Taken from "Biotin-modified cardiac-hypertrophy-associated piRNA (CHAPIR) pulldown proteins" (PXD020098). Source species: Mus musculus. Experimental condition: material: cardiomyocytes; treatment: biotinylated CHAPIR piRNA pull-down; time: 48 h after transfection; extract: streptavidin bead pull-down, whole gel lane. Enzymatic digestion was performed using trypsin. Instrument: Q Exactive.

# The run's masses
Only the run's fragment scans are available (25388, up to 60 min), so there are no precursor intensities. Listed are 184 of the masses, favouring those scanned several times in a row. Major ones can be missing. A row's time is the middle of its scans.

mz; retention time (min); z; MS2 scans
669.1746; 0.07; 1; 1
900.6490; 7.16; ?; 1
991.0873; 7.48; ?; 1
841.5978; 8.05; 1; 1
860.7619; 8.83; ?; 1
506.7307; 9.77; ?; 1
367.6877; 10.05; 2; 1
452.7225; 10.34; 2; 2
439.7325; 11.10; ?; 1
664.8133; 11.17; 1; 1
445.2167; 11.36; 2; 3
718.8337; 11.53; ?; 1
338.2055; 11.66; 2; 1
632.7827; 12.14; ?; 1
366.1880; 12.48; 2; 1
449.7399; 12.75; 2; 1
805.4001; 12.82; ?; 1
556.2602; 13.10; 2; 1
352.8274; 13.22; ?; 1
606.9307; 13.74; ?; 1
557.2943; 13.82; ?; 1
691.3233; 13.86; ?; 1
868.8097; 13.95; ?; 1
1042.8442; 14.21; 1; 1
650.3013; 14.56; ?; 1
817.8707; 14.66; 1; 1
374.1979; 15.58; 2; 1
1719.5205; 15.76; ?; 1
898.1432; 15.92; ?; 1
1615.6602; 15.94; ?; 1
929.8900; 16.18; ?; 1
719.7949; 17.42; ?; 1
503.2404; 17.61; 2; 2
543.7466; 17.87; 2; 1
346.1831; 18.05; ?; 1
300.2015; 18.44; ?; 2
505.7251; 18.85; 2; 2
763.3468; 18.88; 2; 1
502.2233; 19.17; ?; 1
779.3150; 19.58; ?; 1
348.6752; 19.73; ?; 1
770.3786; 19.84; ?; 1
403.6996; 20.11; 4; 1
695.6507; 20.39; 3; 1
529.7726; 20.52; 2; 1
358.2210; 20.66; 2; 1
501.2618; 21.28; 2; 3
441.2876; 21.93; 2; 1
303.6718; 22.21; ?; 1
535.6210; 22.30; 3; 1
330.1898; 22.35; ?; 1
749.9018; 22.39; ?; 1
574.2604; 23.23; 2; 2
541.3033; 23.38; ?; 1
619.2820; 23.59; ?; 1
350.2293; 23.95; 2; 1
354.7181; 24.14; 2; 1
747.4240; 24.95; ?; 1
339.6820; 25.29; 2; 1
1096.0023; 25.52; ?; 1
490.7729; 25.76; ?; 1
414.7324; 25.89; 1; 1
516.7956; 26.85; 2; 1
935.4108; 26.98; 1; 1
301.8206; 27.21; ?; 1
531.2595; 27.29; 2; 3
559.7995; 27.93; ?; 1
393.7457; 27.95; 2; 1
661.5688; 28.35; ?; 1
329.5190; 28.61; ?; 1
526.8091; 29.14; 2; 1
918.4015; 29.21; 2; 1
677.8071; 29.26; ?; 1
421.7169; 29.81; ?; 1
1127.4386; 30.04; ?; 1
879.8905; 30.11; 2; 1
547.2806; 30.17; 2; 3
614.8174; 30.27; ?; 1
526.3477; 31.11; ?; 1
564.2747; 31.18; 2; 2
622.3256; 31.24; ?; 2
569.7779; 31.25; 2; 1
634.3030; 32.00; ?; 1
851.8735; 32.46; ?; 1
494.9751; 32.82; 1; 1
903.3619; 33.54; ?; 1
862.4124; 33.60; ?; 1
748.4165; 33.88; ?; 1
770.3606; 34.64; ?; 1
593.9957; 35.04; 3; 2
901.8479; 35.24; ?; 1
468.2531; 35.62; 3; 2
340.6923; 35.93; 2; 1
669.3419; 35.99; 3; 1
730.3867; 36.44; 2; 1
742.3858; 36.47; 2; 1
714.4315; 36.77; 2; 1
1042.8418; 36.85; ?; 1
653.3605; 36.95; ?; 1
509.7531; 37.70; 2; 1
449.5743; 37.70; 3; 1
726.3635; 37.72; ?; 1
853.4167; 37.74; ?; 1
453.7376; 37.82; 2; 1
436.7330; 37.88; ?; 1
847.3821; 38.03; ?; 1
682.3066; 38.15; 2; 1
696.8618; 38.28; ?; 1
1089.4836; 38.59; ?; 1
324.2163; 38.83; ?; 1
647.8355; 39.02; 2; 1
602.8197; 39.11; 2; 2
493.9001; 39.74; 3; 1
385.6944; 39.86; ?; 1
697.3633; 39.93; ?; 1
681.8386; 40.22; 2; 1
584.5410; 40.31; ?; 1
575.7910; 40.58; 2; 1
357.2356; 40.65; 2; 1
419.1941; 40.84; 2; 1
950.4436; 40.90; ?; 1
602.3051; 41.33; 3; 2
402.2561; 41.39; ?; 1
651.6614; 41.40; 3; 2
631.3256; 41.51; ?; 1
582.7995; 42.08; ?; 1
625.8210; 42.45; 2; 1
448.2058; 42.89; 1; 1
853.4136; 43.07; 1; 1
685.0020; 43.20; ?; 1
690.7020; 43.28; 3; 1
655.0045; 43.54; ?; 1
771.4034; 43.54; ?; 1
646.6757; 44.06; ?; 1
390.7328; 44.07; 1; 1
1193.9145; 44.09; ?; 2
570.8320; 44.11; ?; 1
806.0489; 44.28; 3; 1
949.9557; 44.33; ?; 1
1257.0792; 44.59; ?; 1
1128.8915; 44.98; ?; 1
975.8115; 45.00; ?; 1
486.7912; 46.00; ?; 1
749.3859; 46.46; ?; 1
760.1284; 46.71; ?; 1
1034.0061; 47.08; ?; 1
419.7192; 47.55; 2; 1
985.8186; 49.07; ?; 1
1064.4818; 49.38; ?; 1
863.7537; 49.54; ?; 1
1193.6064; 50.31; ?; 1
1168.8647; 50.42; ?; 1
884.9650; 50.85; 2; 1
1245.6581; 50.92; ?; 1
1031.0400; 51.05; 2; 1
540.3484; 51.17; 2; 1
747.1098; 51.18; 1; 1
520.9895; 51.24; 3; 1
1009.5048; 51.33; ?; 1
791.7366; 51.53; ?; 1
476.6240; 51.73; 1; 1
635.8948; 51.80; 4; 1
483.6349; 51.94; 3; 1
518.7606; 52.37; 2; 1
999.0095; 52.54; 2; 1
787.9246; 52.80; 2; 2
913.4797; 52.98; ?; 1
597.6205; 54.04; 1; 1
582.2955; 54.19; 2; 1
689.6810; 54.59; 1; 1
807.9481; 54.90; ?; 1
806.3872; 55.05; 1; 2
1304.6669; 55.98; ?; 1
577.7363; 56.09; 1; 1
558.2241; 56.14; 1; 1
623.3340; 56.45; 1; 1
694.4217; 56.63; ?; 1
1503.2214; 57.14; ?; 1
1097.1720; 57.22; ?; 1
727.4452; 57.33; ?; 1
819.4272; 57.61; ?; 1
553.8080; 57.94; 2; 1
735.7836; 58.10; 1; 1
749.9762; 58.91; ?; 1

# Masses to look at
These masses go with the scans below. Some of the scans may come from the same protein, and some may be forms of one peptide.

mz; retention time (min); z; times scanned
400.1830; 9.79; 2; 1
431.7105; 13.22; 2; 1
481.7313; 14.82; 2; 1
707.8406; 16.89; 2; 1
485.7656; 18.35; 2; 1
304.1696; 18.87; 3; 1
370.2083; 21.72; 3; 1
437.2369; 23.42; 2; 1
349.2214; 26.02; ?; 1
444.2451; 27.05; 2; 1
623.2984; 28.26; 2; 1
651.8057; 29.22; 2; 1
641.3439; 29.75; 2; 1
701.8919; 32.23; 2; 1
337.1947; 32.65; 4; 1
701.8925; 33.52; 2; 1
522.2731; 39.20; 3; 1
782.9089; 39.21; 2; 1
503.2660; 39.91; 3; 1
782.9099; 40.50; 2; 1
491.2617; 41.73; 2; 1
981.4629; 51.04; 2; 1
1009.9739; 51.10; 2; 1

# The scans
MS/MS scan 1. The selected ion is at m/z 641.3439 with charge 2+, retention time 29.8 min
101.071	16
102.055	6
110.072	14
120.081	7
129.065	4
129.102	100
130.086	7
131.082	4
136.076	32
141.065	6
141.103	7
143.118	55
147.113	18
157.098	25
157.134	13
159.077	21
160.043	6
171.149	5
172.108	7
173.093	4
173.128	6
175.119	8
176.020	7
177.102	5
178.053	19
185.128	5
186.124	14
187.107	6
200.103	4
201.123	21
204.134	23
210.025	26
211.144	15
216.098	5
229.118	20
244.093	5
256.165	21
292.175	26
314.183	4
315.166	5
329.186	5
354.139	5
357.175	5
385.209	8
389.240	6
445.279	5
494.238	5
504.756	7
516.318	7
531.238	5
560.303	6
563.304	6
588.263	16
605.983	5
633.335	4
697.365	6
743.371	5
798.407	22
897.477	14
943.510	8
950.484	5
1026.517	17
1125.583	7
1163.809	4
Identified fragments: none
Assignment: unknown

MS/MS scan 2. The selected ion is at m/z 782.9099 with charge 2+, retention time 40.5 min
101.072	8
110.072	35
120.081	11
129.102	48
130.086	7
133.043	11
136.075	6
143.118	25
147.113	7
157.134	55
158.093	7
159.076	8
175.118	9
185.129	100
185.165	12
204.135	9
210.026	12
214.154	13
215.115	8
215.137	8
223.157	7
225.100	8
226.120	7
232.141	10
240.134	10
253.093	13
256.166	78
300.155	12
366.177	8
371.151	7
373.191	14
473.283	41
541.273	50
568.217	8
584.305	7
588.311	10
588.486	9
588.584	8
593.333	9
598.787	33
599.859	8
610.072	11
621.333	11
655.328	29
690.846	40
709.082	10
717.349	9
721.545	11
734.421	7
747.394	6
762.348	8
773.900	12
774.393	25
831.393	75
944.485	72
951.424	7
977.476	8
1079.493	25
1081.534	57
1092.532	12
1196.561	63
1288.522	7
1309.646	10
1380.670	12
Identified fragments: none
Assignment: no confident match

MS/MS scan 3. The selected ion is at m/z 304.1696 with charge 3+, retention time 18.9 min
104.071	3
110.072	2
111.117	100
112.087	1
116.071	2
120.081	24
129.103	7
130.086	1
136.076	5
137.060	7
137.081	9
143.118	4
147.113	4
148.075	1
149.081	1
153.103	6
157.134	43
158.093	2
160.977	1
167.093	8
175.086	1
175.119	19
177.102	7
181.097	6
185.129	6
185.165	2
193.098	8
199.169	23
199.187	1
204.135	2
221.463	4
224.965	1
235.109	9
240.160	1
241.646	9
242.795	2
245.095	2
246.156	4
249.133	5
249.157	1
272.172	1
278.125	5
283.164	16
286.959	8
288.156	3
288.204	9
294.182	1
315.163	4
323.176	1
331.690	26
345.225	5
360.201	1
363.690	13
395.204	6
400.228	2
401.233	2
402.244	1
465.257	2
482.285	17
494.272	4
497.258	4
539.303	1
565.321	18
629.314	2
Identified fragments: 175.119 is y1, 288.204 is y2, 482.285 is y3, 241.646 is y3^2, 629.314 is y4, 315.163 is y4^2, 363.690 is y5^2, 242.795 is y5^3, 185.129 is b2, 158.093 is y1-NH3, 465.257 is y3-NH3, 565.321 is y4-CH4SO, 283.164 is y4-CH4SO^2, 331.690 is y5-CH4SO^2, 157.134 is a2, 110.072 is imm. H, 112.087 is imm. R-NH3
Assignment: ALPM[Oxidation]H[Carbamidomethyl]IR (likely, 75%)

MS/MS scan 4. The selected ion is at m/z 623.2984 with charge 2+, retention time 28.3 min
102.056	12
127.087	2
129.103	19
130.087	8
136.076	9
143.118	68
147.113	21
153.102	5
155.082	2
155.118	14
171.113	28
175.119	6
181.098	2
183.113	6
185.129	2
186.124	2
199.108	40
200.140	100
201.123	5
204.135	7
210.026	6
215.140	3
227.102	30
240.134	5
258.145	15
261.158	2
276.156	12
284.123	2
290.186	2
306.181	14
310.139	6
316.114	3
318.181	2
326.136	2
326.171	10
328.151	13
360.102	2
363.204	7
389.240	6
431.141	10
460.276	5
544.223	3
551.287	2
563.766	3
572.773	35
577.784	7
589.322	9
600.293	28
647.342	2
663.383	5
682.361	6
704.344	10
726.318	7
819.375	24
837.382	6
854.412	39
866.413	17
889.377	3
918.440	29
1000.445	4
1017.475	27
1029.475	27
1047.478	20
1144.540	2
Identified fragments: 147.113 is y1, 276.156 is y2, 389.240 is y3, 460.276 is y4, 589.322 is y5, 704.344 is y6, 819.375 is y7, 918.440 is y8, 1047.478 is y9, 1144.540 is y10, 572.773 is y10^2, 199.108 is b2, 328.151 is b3, 129.103 is y1-H2O, 130.087 is y1-NH3, 258.145 is y2-H2O, 1029.475 is y9-H2O, 563.766 is y10-H2O^2, 181.098 is b2-H2O, 310.139 is b3-H2O, 171.113 is a2, 316.114 is DEA internal, 326.171 is PEV internal, 360.102 is DDE internal, 431.141 is DDEA internal, 102.056 is imm. E
Assignment: TPEVDDEALEK (near certain, 99%)

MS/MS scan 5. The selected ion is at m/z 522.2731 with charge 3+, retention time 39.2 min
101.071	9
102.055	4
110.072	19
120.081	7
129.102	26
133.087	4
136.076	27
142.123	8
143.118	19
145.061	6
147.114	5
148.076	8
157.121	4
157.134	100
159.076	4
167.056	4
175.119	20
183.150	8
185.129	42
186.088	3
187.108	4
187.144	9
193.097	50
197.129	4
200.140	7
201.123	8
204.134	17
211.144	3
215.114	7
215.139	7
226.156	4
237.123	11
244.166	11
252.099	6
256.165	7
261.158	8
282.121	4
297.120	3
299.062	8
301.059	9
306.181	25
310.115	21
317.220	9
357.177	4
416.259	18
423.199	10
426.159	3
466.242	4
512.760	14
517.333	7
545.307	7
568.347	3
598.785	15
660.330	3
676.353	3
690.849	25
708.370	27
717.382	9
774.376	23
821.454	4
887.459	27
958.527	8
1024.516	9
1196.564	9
Identified fragments: 175.119 is y1, 416.259 is y3, 660.330 is y5, 774.376 is y6, 887.459 is y7, 1024.516 is y8, 512.760 is y8^2, 1196.564 is y9, 598.785 is y9^2, 690.849 is y11^2, 185.129 is b2, 256.165 is b3, 157.134 is a2, 282.121 is D[Carbamidomethyl]H-CO internal, 310.115 is D[Carbamidomethyl]H internal, 357.177 is AID[Carbamidomethyl] internal, 423.199 is ID[Carbamidomethyl]H internal, 101.071 is imm. Q, 102.055 is imm. E, 110.072 is imm. H
Assignment: ALAID[Carbamidomethyl]HLNEDQLR (very likely, 90%)

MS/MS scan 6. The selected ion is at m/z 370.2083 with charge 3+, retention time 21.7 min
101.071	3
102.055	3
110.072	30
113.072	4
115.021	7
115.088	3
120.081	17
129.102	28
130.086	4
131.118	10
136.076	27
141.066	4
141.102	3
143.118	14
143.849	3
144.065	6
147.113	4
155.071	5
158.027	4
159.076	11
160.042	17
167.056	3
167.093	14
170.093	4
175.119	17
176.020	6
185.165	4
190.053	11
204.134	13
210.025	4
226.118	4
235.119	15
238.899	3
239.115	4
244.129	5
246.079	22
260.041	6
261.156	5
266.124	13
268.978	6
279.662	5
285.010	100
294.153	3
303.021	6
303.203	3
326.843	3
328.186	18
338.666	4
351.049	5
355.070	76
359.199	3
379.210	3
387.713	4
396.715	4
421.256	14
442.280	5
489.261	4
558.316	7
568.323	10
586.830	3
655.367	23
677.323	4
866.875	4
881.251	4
Identified fragments: 175.119 is y1, 421.256 is y3, 558.316 is y4, 279.662 is y4^2, 655.367 is y5, 328.186 is y5^2, 396.715 is y6^2, 110.072 is imm. H, 120.081 is imm. F
Assignment: KSTHPHFVR (very likely, 90%)

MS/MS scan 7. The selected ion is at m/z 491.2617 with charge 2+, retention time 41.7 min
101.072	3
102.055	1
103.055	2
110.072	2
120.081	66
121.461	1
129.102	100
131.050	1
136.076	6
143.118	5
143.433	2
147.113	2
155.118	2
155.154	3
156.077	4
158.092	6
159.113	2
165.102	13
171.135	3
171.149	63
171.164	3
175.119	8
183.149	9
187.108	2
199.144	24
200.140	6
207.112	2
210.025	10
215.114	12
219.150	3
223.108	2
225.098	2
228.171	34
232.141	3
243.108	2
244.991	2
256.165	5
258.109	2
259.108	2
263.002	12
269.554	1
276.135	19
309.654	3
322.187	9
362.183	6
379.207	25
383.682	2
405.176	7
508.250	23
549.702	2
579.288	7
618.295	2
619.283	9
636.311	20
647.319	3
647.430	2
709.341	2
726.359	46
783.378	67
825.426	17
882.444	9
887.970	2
Identified fragments: 175.119 is y1, 322.187 is y2, 508.250 is y3, 636.311 is y4, 783.378 is y5, 882.444 is y6, 199.144 is b2, 158.092 is y1-NH3, 618.295 is y4-H2O, 619.283 is y4-NH3, 309.654 is y4-H2O^2, 383.682 is y5-NH3^2, 171.149 is a2, 276.135 is FQ internal, 101.072 is imm. Q, 120.081 is imm. F
Assignment: VVFQE[Carbamidomethyl]FR (toss-up, 50%)

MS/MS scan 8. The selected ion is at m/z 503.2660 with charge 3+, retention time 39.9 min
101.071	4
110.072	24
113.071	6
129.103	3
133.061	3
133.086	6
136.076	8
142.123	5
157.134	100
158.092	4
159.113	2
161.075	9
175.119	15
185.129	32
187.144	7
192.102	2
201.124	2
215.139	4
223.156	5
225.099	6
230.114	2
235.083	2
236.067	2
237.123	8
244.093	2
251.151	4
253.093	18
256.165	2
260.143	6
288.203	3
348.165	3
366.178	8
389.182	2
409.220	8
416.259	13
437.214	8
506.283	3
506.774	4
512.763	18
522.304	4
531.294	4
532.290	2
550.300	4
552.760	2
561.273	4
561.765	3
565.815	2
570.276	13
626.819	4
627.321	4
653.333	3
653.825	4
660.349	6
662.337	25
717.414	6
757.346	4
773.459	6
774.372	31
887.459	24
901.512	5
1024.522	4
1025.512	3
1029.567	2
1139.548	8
Relative to scan 5, this peptide measures about 57.02 Da lighter. Recurring here: scan 5's b2, b3, y1, y3, y6, y7, y8 and y8^2. Shifted by that mass, divided by the ion's charge: that scan's y9 to 1139.548, y9^2 to 570.276, y11^2 to 662.337.
Identified fragments: 175.119 is y1, 288.203 is y2, 416.259 is y3, 531.294 is y4, 774.372 is y6, 887.459 is y7, 1024.522 is y8, 512.763 is y8^2, 1139.548 is y9, 570.276 is y9^2, 626.819 is y10^2, 662.337 is y11^2, 185.129 is b2, 256.165 is b3, 158.092 is y1-NH3, 757.346 is y6-NH3, 561.273 is y9-H2O^2, 561.765 is y9-NH3^2, 653.333 is y11-H2O^2, 653.825 is y11-NH3^2, 157.134 is a2, 223.156 is HL-CO internal, 225.099 is DH-CO internal, 244.093 is NE internal, 251.151 is HL internal, 253.093 is DH internal, 366.178 is IDH internal, 437.214 is AIDH internal, 101.071 is imm. Q, 110.072 is imm. H, 627.321 is y10^2+i
Assignment: ALAIDHLNEDQLR (near certain, 99%)

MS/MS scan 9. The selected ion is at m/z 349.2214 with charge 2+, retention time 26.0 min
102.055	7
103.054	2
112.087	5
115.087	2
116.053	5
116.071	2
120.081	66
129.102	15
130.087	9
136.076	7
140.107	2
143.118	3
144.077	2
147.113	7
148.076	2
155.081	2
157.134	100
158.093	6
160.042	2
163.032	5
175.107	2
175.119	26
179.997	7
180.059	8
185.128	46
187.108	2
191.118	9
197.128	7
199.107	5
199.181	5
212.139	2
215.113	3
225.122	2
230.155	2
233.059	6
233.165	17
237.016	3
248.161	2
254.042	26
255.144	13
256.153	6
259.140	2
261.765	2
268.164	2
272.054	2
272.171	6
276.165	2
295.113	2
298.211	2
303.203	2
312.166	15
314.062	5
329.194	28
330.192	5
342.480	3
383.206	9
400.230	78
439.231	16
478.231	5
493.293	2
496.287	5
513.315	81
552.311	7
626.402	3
Identified fragments: 175.119 is y1, 272.171 is y2, 329.194 is y3, 400.230 is y4, 513.315 is y5, 626.402 is y6, 185.128 is b2, 298.211 is b3, 158.093 is y1-NH3, 255.144 is y2-NH3, 312.166 is y3-NH3, 383.206 is y4-NH3, 496.287 is y5-NH3, 157.134 is a2, 155.081 is GP internal, 112.087 is imm. R-NH3
Assignment: ALLAGPR (near certain, 99%)

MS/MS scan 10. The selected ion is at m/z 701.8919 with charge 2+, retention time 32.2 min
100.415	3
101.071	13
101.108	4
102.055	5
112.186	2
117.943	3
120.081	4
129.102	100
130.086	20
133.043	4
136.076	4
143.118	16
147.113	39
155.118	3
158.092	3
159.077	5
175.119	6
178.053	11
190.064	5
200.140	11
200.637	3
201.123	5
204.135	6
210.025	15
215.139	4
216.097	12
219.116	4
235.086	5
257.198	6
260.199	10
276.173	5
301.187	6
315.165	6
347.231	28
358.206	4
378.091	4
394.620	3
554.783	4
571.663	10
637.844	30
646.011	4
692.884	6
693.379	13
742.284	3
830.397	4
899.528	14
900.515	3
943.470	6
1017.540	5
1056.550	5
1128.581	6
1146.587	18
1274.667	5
Identified fragments: 147.113 is y1, 260.199 is y2, 347.231 is y3, 1017.540 is y8, 1146.587 is y9, 1274.667 is y10, 637.844 is y10^2, 257.198 is b2, 830.397 is b6, 943.470 is b7, 1056.550 is b8, 129.102 is y1-H2O, 130.086 is y1-NH3, 1128.581 is y9-H2O, 101.108 is a1, 692.884 is precursor-H2O^2, 693.379 is precursor-NH3^2, 102.055 is imm. E
Assignment: KKEE[Carbamidomethyl]EELISLK (long shot, 25%); KKEEE[Carbamidomethyl]ELISLK (long shot, 25%); KKEEEE[Carbamidomethyl]LISLK (long shot, 25%)
These differ only in where the modification sits.

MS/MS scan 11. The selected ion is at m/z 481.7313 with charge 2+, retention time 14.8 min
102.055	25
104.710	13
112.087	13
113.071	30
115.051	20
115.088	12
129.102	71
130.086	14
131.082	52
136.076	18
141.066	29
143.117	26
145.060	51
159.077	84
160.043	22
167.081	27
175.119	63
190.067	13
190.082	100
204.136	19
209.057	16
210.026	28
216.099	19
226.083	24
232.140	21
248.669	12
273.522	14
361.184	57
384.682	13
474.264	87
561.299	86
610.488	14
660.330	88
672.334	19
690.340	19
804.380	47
Identified fragments: 175.119 is y1, 361.184 is y2, 474.264 is y3, 561.299 is y4, 690.340 is y5, 804.380 is y6, 159.077 is b2, 672.334 is y5-H2O, 141.066 is b2-H2O, 131.082 is a2, 216.099 is TN internal, 102.055 is imm. E, 112.087 is imm. R-NH3
Assignment: GTNESLE[Carbamidomethyl]R (likely, 75%)

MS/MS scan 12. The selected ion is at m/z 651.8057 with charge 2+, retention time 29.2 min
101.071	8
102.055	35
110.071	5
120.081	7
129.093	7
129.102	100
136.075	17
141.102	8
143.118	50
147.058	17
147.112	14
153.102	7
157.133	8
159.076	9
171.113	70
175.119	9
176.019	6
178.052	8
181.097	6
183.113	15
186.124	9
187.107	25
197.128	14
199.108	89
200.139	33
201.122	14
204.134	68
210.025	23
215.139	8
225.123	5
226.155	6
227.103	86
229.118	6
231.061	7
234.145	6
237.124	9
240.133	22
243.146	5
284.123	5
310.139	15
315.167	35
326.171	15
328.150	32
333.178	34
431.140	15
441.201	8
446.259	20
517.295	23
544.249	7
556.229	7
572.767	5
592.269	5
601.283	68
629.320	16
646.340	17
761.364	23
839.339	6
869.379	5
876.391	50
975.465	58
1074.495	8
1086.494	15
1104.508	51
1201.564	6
Identified fragments: 204.134 is y1, 333.178 is y2, 446.259 is y3, 517.295 is y4, 646.340 is y5, 761.364 is y6, 876.391 is y7, 975.465 is y8, 1104.508 is y9, 1201.564 is y10, 601.283 is y10^2, 199.108 is b2, 328.150 is b3, 186.124 is y1-H2O, 187.107 is y1-NH3, 315.167 is y2-H2O, 629.320 is y5-NH3, 1086.494 is y9-H2O, 544.249 is y9-NH3^2, 592.269 is y10-H2O^2, 181.097 is b2-H2O, 310.139 is b3-H2O, 839.339 is b8-H2O, 171.113 is a2, 201.122 is EV-CO internal, 227.103 is PE internal, 229.118 is EV internal, 231.061 is DD internal, 326.171 is PEV internal, 431.140 is DDEA internal, 441.201 is PEVD internal, 102.055 is imm. E
Assignment: TPEVDDEALEK[Carbamidomethyl] (long shot, 35%); TPEVDDEALE[Carbamidomethyl]K (long shot, 35%)
These differ only in where the modification sits.

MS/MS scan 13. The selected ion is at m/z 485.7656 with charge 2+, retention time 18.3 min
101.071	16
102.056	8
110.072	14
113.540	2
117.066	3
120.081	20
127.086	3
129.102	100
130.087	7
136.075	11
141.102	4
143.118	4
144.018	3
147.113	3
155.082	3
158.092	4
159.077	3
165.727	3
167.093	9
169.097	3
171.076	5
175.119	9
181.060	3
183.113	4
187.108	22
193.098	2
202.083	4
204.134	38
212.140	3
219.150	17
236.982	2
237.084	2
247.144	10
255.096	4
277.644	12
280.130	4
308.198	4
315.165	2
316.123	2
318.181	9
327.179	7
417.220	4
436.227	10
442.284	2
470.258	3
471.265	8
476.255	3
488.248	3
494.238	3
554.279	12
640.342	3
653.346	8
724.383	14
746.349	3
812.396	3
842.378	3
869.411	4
Identified fragments: 175.119 is y1, 554.279 is y4, 277.644 is y4^2, 653.346 is y5, 327.179 is y5^2, 724.383 is y6, 436.227 is y7^2, 247.144 is b2, 318.181 is b3, 158.092 is y1-NH3, 219.150 is a2, 101.071 is imm. Q, 110.072 is imm. H, 120.081 is imm. F
Assignment: VFAVH[Carbamidomethyl]QGR (long shot, 25%)

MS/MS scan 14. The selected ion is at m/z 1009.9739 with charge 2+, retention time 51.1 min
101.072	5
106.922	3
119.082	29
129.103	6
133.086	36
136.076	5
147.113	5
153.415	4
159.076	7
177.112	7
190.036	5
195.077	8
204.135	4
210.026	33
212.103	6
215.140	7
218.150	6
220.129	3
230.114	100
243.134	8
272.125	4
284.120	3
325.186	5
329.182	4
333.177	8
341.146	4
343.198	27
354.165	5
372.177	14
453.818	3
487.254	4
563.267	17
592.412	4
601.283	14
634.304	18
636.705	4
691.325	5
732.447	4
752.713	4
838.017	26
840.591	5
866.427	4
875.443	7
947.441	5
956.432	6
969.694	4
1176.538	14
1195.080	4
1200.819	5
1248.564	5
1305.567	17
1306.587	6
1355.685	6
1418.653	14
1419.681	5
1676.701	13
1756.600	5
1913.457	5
Identified fragments: 147.113 is y1, 218.150 is y2, 333.177 is y3, 563.267 is y5, 634.304 is y6, 875.443 is y8, 1176.538 is y10, 1418.653 is y12, 230.114 is b2, 343.198 is b3, 601.283 is b5, 129.103 is y1-H2O, 212.103 is b2-H2O, 325.186 is b3-H2O, 215.140 is LE-CO internal, 243.134 is LE internal, 354.165 is LEE-H2O internal, 372.177 is LEE internal, 101.072 is imm. Q
Assignment: TQLEELED[Carbamidomethyl]ELQATEDAK (toss-up, 45%); TQLEELEDE[Carbamidomethyl]LQATEDAK (long shot, 30%)
These differ only in where the modification sits.

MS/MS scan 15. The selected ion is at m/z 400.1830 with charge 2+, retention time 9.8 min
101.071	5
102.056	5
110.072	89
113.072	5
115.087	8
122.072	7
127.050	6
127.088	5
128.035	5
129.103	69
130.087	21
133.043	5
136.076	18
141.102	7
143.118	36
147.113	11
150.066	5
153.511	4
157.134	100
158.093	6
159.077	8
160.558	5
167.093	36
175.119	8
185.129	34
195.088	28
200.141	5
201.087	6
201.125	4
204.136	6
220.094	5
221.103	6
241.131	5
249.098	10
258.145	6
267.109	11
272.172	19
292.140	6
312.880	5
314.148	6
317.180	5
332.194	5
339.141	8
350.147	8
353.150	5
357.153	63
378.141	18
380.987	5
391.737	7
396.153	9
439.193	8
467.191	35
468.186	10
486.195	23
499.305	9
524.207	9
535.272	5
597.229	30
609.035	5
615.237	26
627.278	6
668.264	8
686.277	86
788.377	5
Identified fragments: 357.153 is y3, 486.195 is y4, 615.237 is y5, 686.277 is y6, 185.129 is b2, 339.141 is y3-H2O, 468.186 is y4-H2O, 597.229 is y5-H2O, 668.264 is y6-H2O, 157.134 is a2, 201.087 is AE internal, 102.056 is imm. E, 110.072 is imm. H
Assignment: LAEEH[Carbamidomethyl]GS (likely, 70%)

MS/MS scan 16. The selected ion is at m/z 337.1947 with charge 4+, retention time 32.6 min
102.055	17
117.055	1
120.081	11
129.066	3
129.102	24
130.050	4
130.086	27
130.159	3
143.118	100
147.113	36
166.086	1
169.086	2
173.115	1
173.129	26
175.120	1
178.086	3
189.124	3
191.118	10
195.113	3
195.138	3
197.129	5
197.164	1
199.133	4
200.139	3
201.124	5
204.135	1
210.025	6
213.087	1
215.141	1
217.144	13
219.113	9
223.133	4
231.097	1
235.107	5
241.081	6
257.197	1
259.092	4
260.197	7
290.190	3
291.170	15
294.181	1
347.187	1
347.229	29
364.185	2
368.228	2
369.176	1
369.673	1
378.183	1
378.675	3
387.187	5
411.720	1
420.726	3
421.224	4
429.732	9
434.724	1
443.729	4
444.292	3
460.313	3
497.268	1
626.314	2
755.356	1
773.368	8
Identified fragments: 147.113 is y1, 260.197 is y2, 347.229 is y3, 460.313 is y4, 257.197 is b2, 129.102 is b2^2, 773.368 is b6, 387.187 is b6^2, 443.729 is b7^2, 130.086 is y1-NH3, 368.228 is b3-H2O, 497.268 is b4-H2O, 626.314 is b5-H2O, 755.356 is b6-H2O, 378.183 is b6-H2O^2, 378.675 is b6-NH3^2, 434.724 is b7-H2O^2, 102.055 is imm. E
Assignment: KKEEEELISLK (near certain, 99%)

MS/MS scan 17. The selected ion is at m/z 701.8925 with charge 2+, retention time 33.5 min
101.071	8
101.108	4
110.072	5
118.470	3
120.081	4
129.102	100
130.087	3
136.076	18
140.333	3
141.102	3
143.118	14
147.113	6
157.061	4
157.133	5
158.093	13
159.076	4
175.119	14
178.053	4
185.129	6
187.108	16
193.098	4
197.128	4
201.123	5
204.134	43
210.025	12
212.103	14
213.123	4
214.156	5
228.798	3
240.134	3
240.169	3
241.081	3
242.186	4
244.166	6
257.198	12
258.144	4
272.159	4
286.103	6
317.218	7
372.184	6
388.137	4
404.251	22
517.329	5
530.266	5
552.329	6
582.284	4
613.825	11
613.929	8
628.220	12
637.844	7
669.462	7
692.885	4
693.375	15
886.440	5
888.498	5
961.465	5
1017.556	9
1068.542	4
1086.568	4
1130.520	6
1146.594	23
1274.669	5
Identified fragments: none
Assignment: no reliable match

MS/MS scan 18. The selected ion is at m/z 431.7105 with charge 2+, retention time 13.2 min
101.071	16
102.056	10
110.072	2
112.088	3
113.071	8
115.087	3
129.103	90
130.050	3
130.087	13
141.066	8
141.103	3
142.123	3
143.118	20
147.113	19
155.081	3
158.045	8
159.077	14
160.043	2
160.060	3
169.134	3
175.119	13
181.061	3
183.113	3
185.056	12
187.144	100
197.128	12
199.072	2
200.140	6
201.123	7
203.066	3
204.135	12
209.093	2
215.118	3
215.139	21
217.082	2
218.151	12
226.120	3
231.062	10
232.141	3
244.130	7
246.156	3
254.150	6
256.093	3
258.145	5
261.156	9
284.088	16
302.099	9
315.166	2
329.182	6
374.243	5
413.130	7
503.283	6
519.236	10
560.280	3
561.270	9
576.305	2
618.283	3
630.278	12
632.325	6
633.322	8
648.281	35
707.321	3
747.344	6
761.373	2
Identified fragments: 147.113 is y1, 218.151 is y2, 519.236 is y4, 648.281 is y5, 761.373 is y6, 215.139 is b2, 129.103 is y1-H2O, 130.087 is y1-NH3, 200.140 is y2-H2O, 201.123 is y2-NH3, 329.182 is y3-H2O, 630.278 is y5-H2O, 197.128 is b2-H2O, 187.144 is a2, 102.056 is imm. E
Assignment: TLED[Carbamidomethyl]EAK (likely, 65%); TLEDE[Carbamidomethyl]AK (long shot, 5%)
These differ only in where the modification sits.

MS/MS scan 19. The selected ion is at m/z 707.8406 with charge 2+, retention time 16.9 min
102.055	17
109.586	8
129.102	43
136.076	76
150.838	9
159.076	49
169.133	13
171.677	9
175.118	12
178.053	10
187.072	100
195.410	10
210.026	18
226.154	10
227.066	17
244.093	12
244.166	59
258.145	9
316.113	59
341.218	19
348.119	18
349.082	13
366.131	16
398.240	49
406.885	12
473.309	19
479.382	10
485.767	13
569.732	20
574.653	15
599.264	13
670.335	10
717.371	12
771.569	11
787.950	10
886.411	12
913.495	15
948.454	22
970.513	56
Identified fragments: 244.166 is y2, 473.309 is y4, 717.371 is y6, 913.495 is y8, 970.513 is y9, 485.767 is y9^2, 187.072 is b2, 316.113 is b3, 129.102 is y1-H2O, 226.154 is y2-H2O, 159.076 is a2, 670.335 is PVEDTK internal, 102.055 is imm. E
Assignment: DAEEGPVEDTKPK (near certain, 99%)

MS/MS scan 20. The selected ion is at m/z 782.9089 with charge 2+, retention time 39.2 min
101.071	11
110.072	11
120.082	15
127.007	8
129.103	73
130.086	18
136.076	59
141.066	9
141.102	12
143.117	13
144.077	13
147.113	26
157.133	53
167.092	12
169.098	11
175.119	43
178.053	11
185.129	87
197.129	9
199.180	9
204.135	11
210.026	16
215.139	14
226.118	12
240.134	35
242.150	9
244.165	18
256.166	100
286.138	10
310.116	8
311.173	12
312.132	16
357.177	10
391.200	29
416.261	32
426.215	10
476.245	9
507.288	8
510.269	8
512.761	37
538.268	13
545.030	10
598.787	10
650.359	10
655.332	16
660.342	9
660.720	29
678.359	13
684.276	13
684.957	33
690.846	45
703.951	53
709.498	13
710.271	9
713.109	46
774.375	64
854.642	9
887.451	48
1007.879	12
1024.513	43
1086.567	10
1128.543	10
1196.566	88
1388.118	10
Same neutral mass as scan 5, in a different charge state and at about the same time. The peaks in common include scan 5's y5, y6, y7, y8, y8^2, y9, y9^2 and y11^2.
Identified fragments: 175.119 is y1, 416.261 is y3, 660.342 is y5, 774.375 is y6, 887.451 is y7, 1024.513 is y8, 512.761 is y8^2, 1196.566 is y9, 598.787 is y9^2, 655.332 is y10^2, 690.846 is y11^2, 185.129 is b2, 256.166 is b3, 678.359 is b6, 157.133 is a2, 650.359 is a6, 242.150 is QL internal, 286.138 is ID[Carbamidomethyl] internal, 310.116 is D[Carbamidomethyl]H internal, 357.177 is AID[Carbamidomethyl] internal, 101.071 is imm. Q, 110.072 is imm. H
Assignment: ALAID[Carbamidomethyl]HLNEDQLR (likely, 75%)

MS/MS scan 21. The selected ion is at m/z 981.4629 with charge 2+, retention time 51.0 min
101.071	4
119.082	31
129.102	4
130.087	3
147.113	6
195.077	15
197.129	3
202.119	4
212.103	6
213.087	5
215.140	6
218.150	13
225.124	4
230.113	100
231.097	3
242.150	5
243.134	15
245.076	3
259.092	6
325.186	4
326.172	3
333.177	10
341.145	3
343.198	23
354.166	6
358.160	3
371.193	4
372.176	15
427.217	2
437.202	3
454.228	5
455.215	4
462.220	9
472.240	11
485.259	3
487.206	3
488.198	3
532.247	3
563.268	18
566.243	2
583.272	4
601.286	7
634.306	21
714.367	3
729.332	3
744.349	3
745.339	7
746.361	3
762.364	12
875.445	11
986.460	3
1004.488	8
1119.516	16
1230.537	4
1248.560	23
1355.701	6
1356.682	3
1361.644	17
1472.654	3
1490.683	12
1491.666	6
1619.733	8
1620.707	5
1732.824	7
Identified fragments: 147.113 is y1, 218.150 is y2, 333.177 is y3, 462.220 is y4, 563.268 is y5, 634.306 is y6, 762.364 is y7, 875.445 is y8, 1004.488 is y9, 1119.516 is y10, 1248.560 is y11, 1361.644 is y12, 1490.683 is y13, 1619.733 is y14, 1732.824 is y15, 230.113 is b2, 343.198 is b3, 472.240 is b4, 601.286 is b5, 714.367 is b6, 129.102 is y1-H2O, 130.087 is y1-NH3, 744.349 is y7-H2O, 745.339 is y7-NH3, 212.103 is b2-H2O, 213.087 is b2-NH3, 325.186 is b3-H2O, 326.172 is b3-NH3, 454.228 is b4-H2O, 455.215 is b4-NH3, 583.272 is b5-H2O, 202.119 is a2, 215.140 is LE-CO internal, 225.124 is LE-H2O internal, 231.097 is TE internal, 242.150 is QL internal, 243.134 is LE internal, 245.076 is ED internal, 259.092 is EE internal, 354.166 is LEE-H2O internal, 358.160 is LED internal, 371.193 is QLE internal, 372.176 is LEE internal, 485.259 is LEEL internal, 487.206 is ELED internal, 101.071 is imm. Q
Assignment: TQLEELEDELQATEDAK (near certain, 99%)

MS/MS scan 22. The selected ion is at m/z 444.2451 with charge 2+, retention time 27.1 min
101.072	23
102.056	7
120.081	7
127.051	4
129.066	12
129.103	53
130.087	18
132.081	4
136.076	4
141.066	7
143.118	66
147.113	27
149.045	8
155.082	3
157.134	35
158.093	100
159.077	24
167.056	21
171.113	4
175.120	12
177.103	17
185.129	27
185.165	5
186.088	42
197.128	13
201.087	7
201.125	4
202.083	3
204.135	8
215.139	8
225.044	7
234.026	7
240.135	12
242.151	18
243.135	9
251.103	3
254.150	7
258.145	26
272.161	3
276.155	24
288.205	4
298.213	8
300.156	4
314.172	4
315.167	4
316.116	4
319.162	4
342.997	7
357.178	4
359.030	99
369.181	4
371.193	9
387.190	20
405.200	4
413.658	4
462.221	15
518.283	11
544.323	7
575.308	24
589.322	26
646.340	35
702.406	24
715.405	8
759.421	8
Identified fragments: 147.113 is y1, 276.155 is y2, 405.200 is y3, 518.283 is y4, 589.322 is y5, 702.406 is y6, 186.088 is b2, 129.103 is y1-H2O, 130.087 is y1-NH3, 258.145 is y2-H2O, 387.190 is y3-H2O, 158.093 is a2, 298.213 is LAL internal, 314.172 is ALE internal, 102.056 is imm. E
Assignment: [Carbamidomethyl]-GALALEEK (likely, 65%)

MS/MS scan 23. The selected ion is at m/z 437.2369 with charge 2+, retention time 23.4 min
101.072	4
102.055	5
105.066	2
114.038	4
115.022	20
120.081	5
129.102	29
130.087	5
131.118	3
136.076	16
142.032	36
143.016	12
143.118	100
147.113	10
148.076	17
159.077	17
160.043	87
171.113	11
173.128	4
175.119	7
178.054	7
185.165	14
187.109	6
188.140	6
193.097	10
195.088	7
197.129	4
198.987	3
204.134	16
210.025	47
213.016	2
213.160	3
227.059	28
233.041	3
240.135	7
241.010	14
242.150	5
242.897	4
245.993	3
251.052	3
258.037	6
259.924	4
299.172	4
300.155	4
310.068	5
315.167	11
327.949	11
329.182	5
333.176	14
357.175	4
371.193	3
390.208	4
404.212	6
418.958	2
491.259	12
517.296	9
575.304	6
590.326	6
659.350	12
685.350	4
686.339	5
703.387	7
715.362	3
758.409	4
Identified fragments: 147.113 is y1, 333.176 is y2, 404.212 is y3, 517.296 is y4, 357.175 is b3, 129.102 is y1-H2O, 130.087 is y1-NH3, 315.167 is y2-H2O, 101.072 is a1, 329.182 is a3
Assignment: QDLLAE[Carbamidomethyl]K (toss-up, 40%)

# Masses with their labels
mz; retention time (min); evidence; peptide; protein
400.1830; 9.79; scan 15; LAEEH[Carbamidomethyl]GS (uncertain); Atp5f1b, if the peptide is right
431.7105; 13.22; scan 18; TLED[Carbamidomethyl]EAK (uncertain); Myh9, if the peptide is right
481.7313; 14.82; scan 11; GTNESLE[Carbamidomethyl]R (uncertain); Vim (or a close relative), if the peptide is right
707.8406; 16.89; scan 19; DAEEGPVEDTKPK; Tnnt2
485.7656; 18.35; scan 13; VFAVH[Carbamidomethyl]QGR (only a guess); Fn1, if the peptide is right
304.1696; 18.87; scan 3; ALPM[Oxidation]H[Carbamidomethyl]IR (uncertain); LGB of Bos taurus, a contaminant, if the peptide is right
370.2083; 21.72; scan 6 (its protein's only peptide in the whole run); KSTHPHFVR; Myh4 (rests on one peptide)
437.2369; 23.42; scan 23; QDLLAE[Carbamidomethyl]K (only a guess); Gnas, if the peptide is right
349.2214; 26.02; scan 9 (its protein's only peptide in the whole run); ALLAGPR; Nppa (rests on one peptide)
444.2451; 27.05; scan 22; [Carbamidomethyl]-GALALEEK (uncertain); Myh9, if the peptide is right
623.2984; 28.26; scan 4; TPEVDDEALEK; LGB of Bos taurus, a contaminant
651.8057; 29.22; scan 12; TPEVDDEALEK[Carbamidomethyl] (only a guess); LGB of Bos taurus, a contaminant, if the peptide is right
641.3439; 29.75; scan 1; no label; -
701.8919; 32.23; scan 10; KKEE[Carbamidomethyl]EELISLK (only a guess); Tnnt2, if the peptide is right
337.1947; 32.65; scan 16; KKEEEELISLK; Tnnt2
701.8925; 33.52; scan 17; no label; -
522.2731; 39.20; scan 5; ALAID[Carbamidomethyl]HLNEDQLR; Tnnt2
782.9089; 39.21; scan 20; ALAID[Carbamidomethyl]HLNEDQLR (uncertain); Tnnt2, if the peptide is right
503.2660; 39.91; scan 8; ALAIDHLNEDQLR; Tnnt2
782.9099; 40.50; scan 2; no label; -
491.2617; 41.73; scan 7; VVFQE[Carbamidomethyl]FR (uncertain); Myh9, if the peptide is right
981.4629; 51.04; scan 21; TQLEELEDELQATEDAK; Myh9 (or a close relative)
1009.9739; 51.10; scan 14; TQLEELED[Carbamidomethyl]ELQATEDAK (only a guess); Myh9 (or a close relative), if the peptide is right

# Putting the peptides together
- Scans 5, 8, 16 and 19: 3 peptides of Troponin T, cardiac muscle (Tnnt2, P50752). These scans cover residues 66-78, 127-137 and 231-243 of its 301 residues. Scans 10 and 20 may belong here too.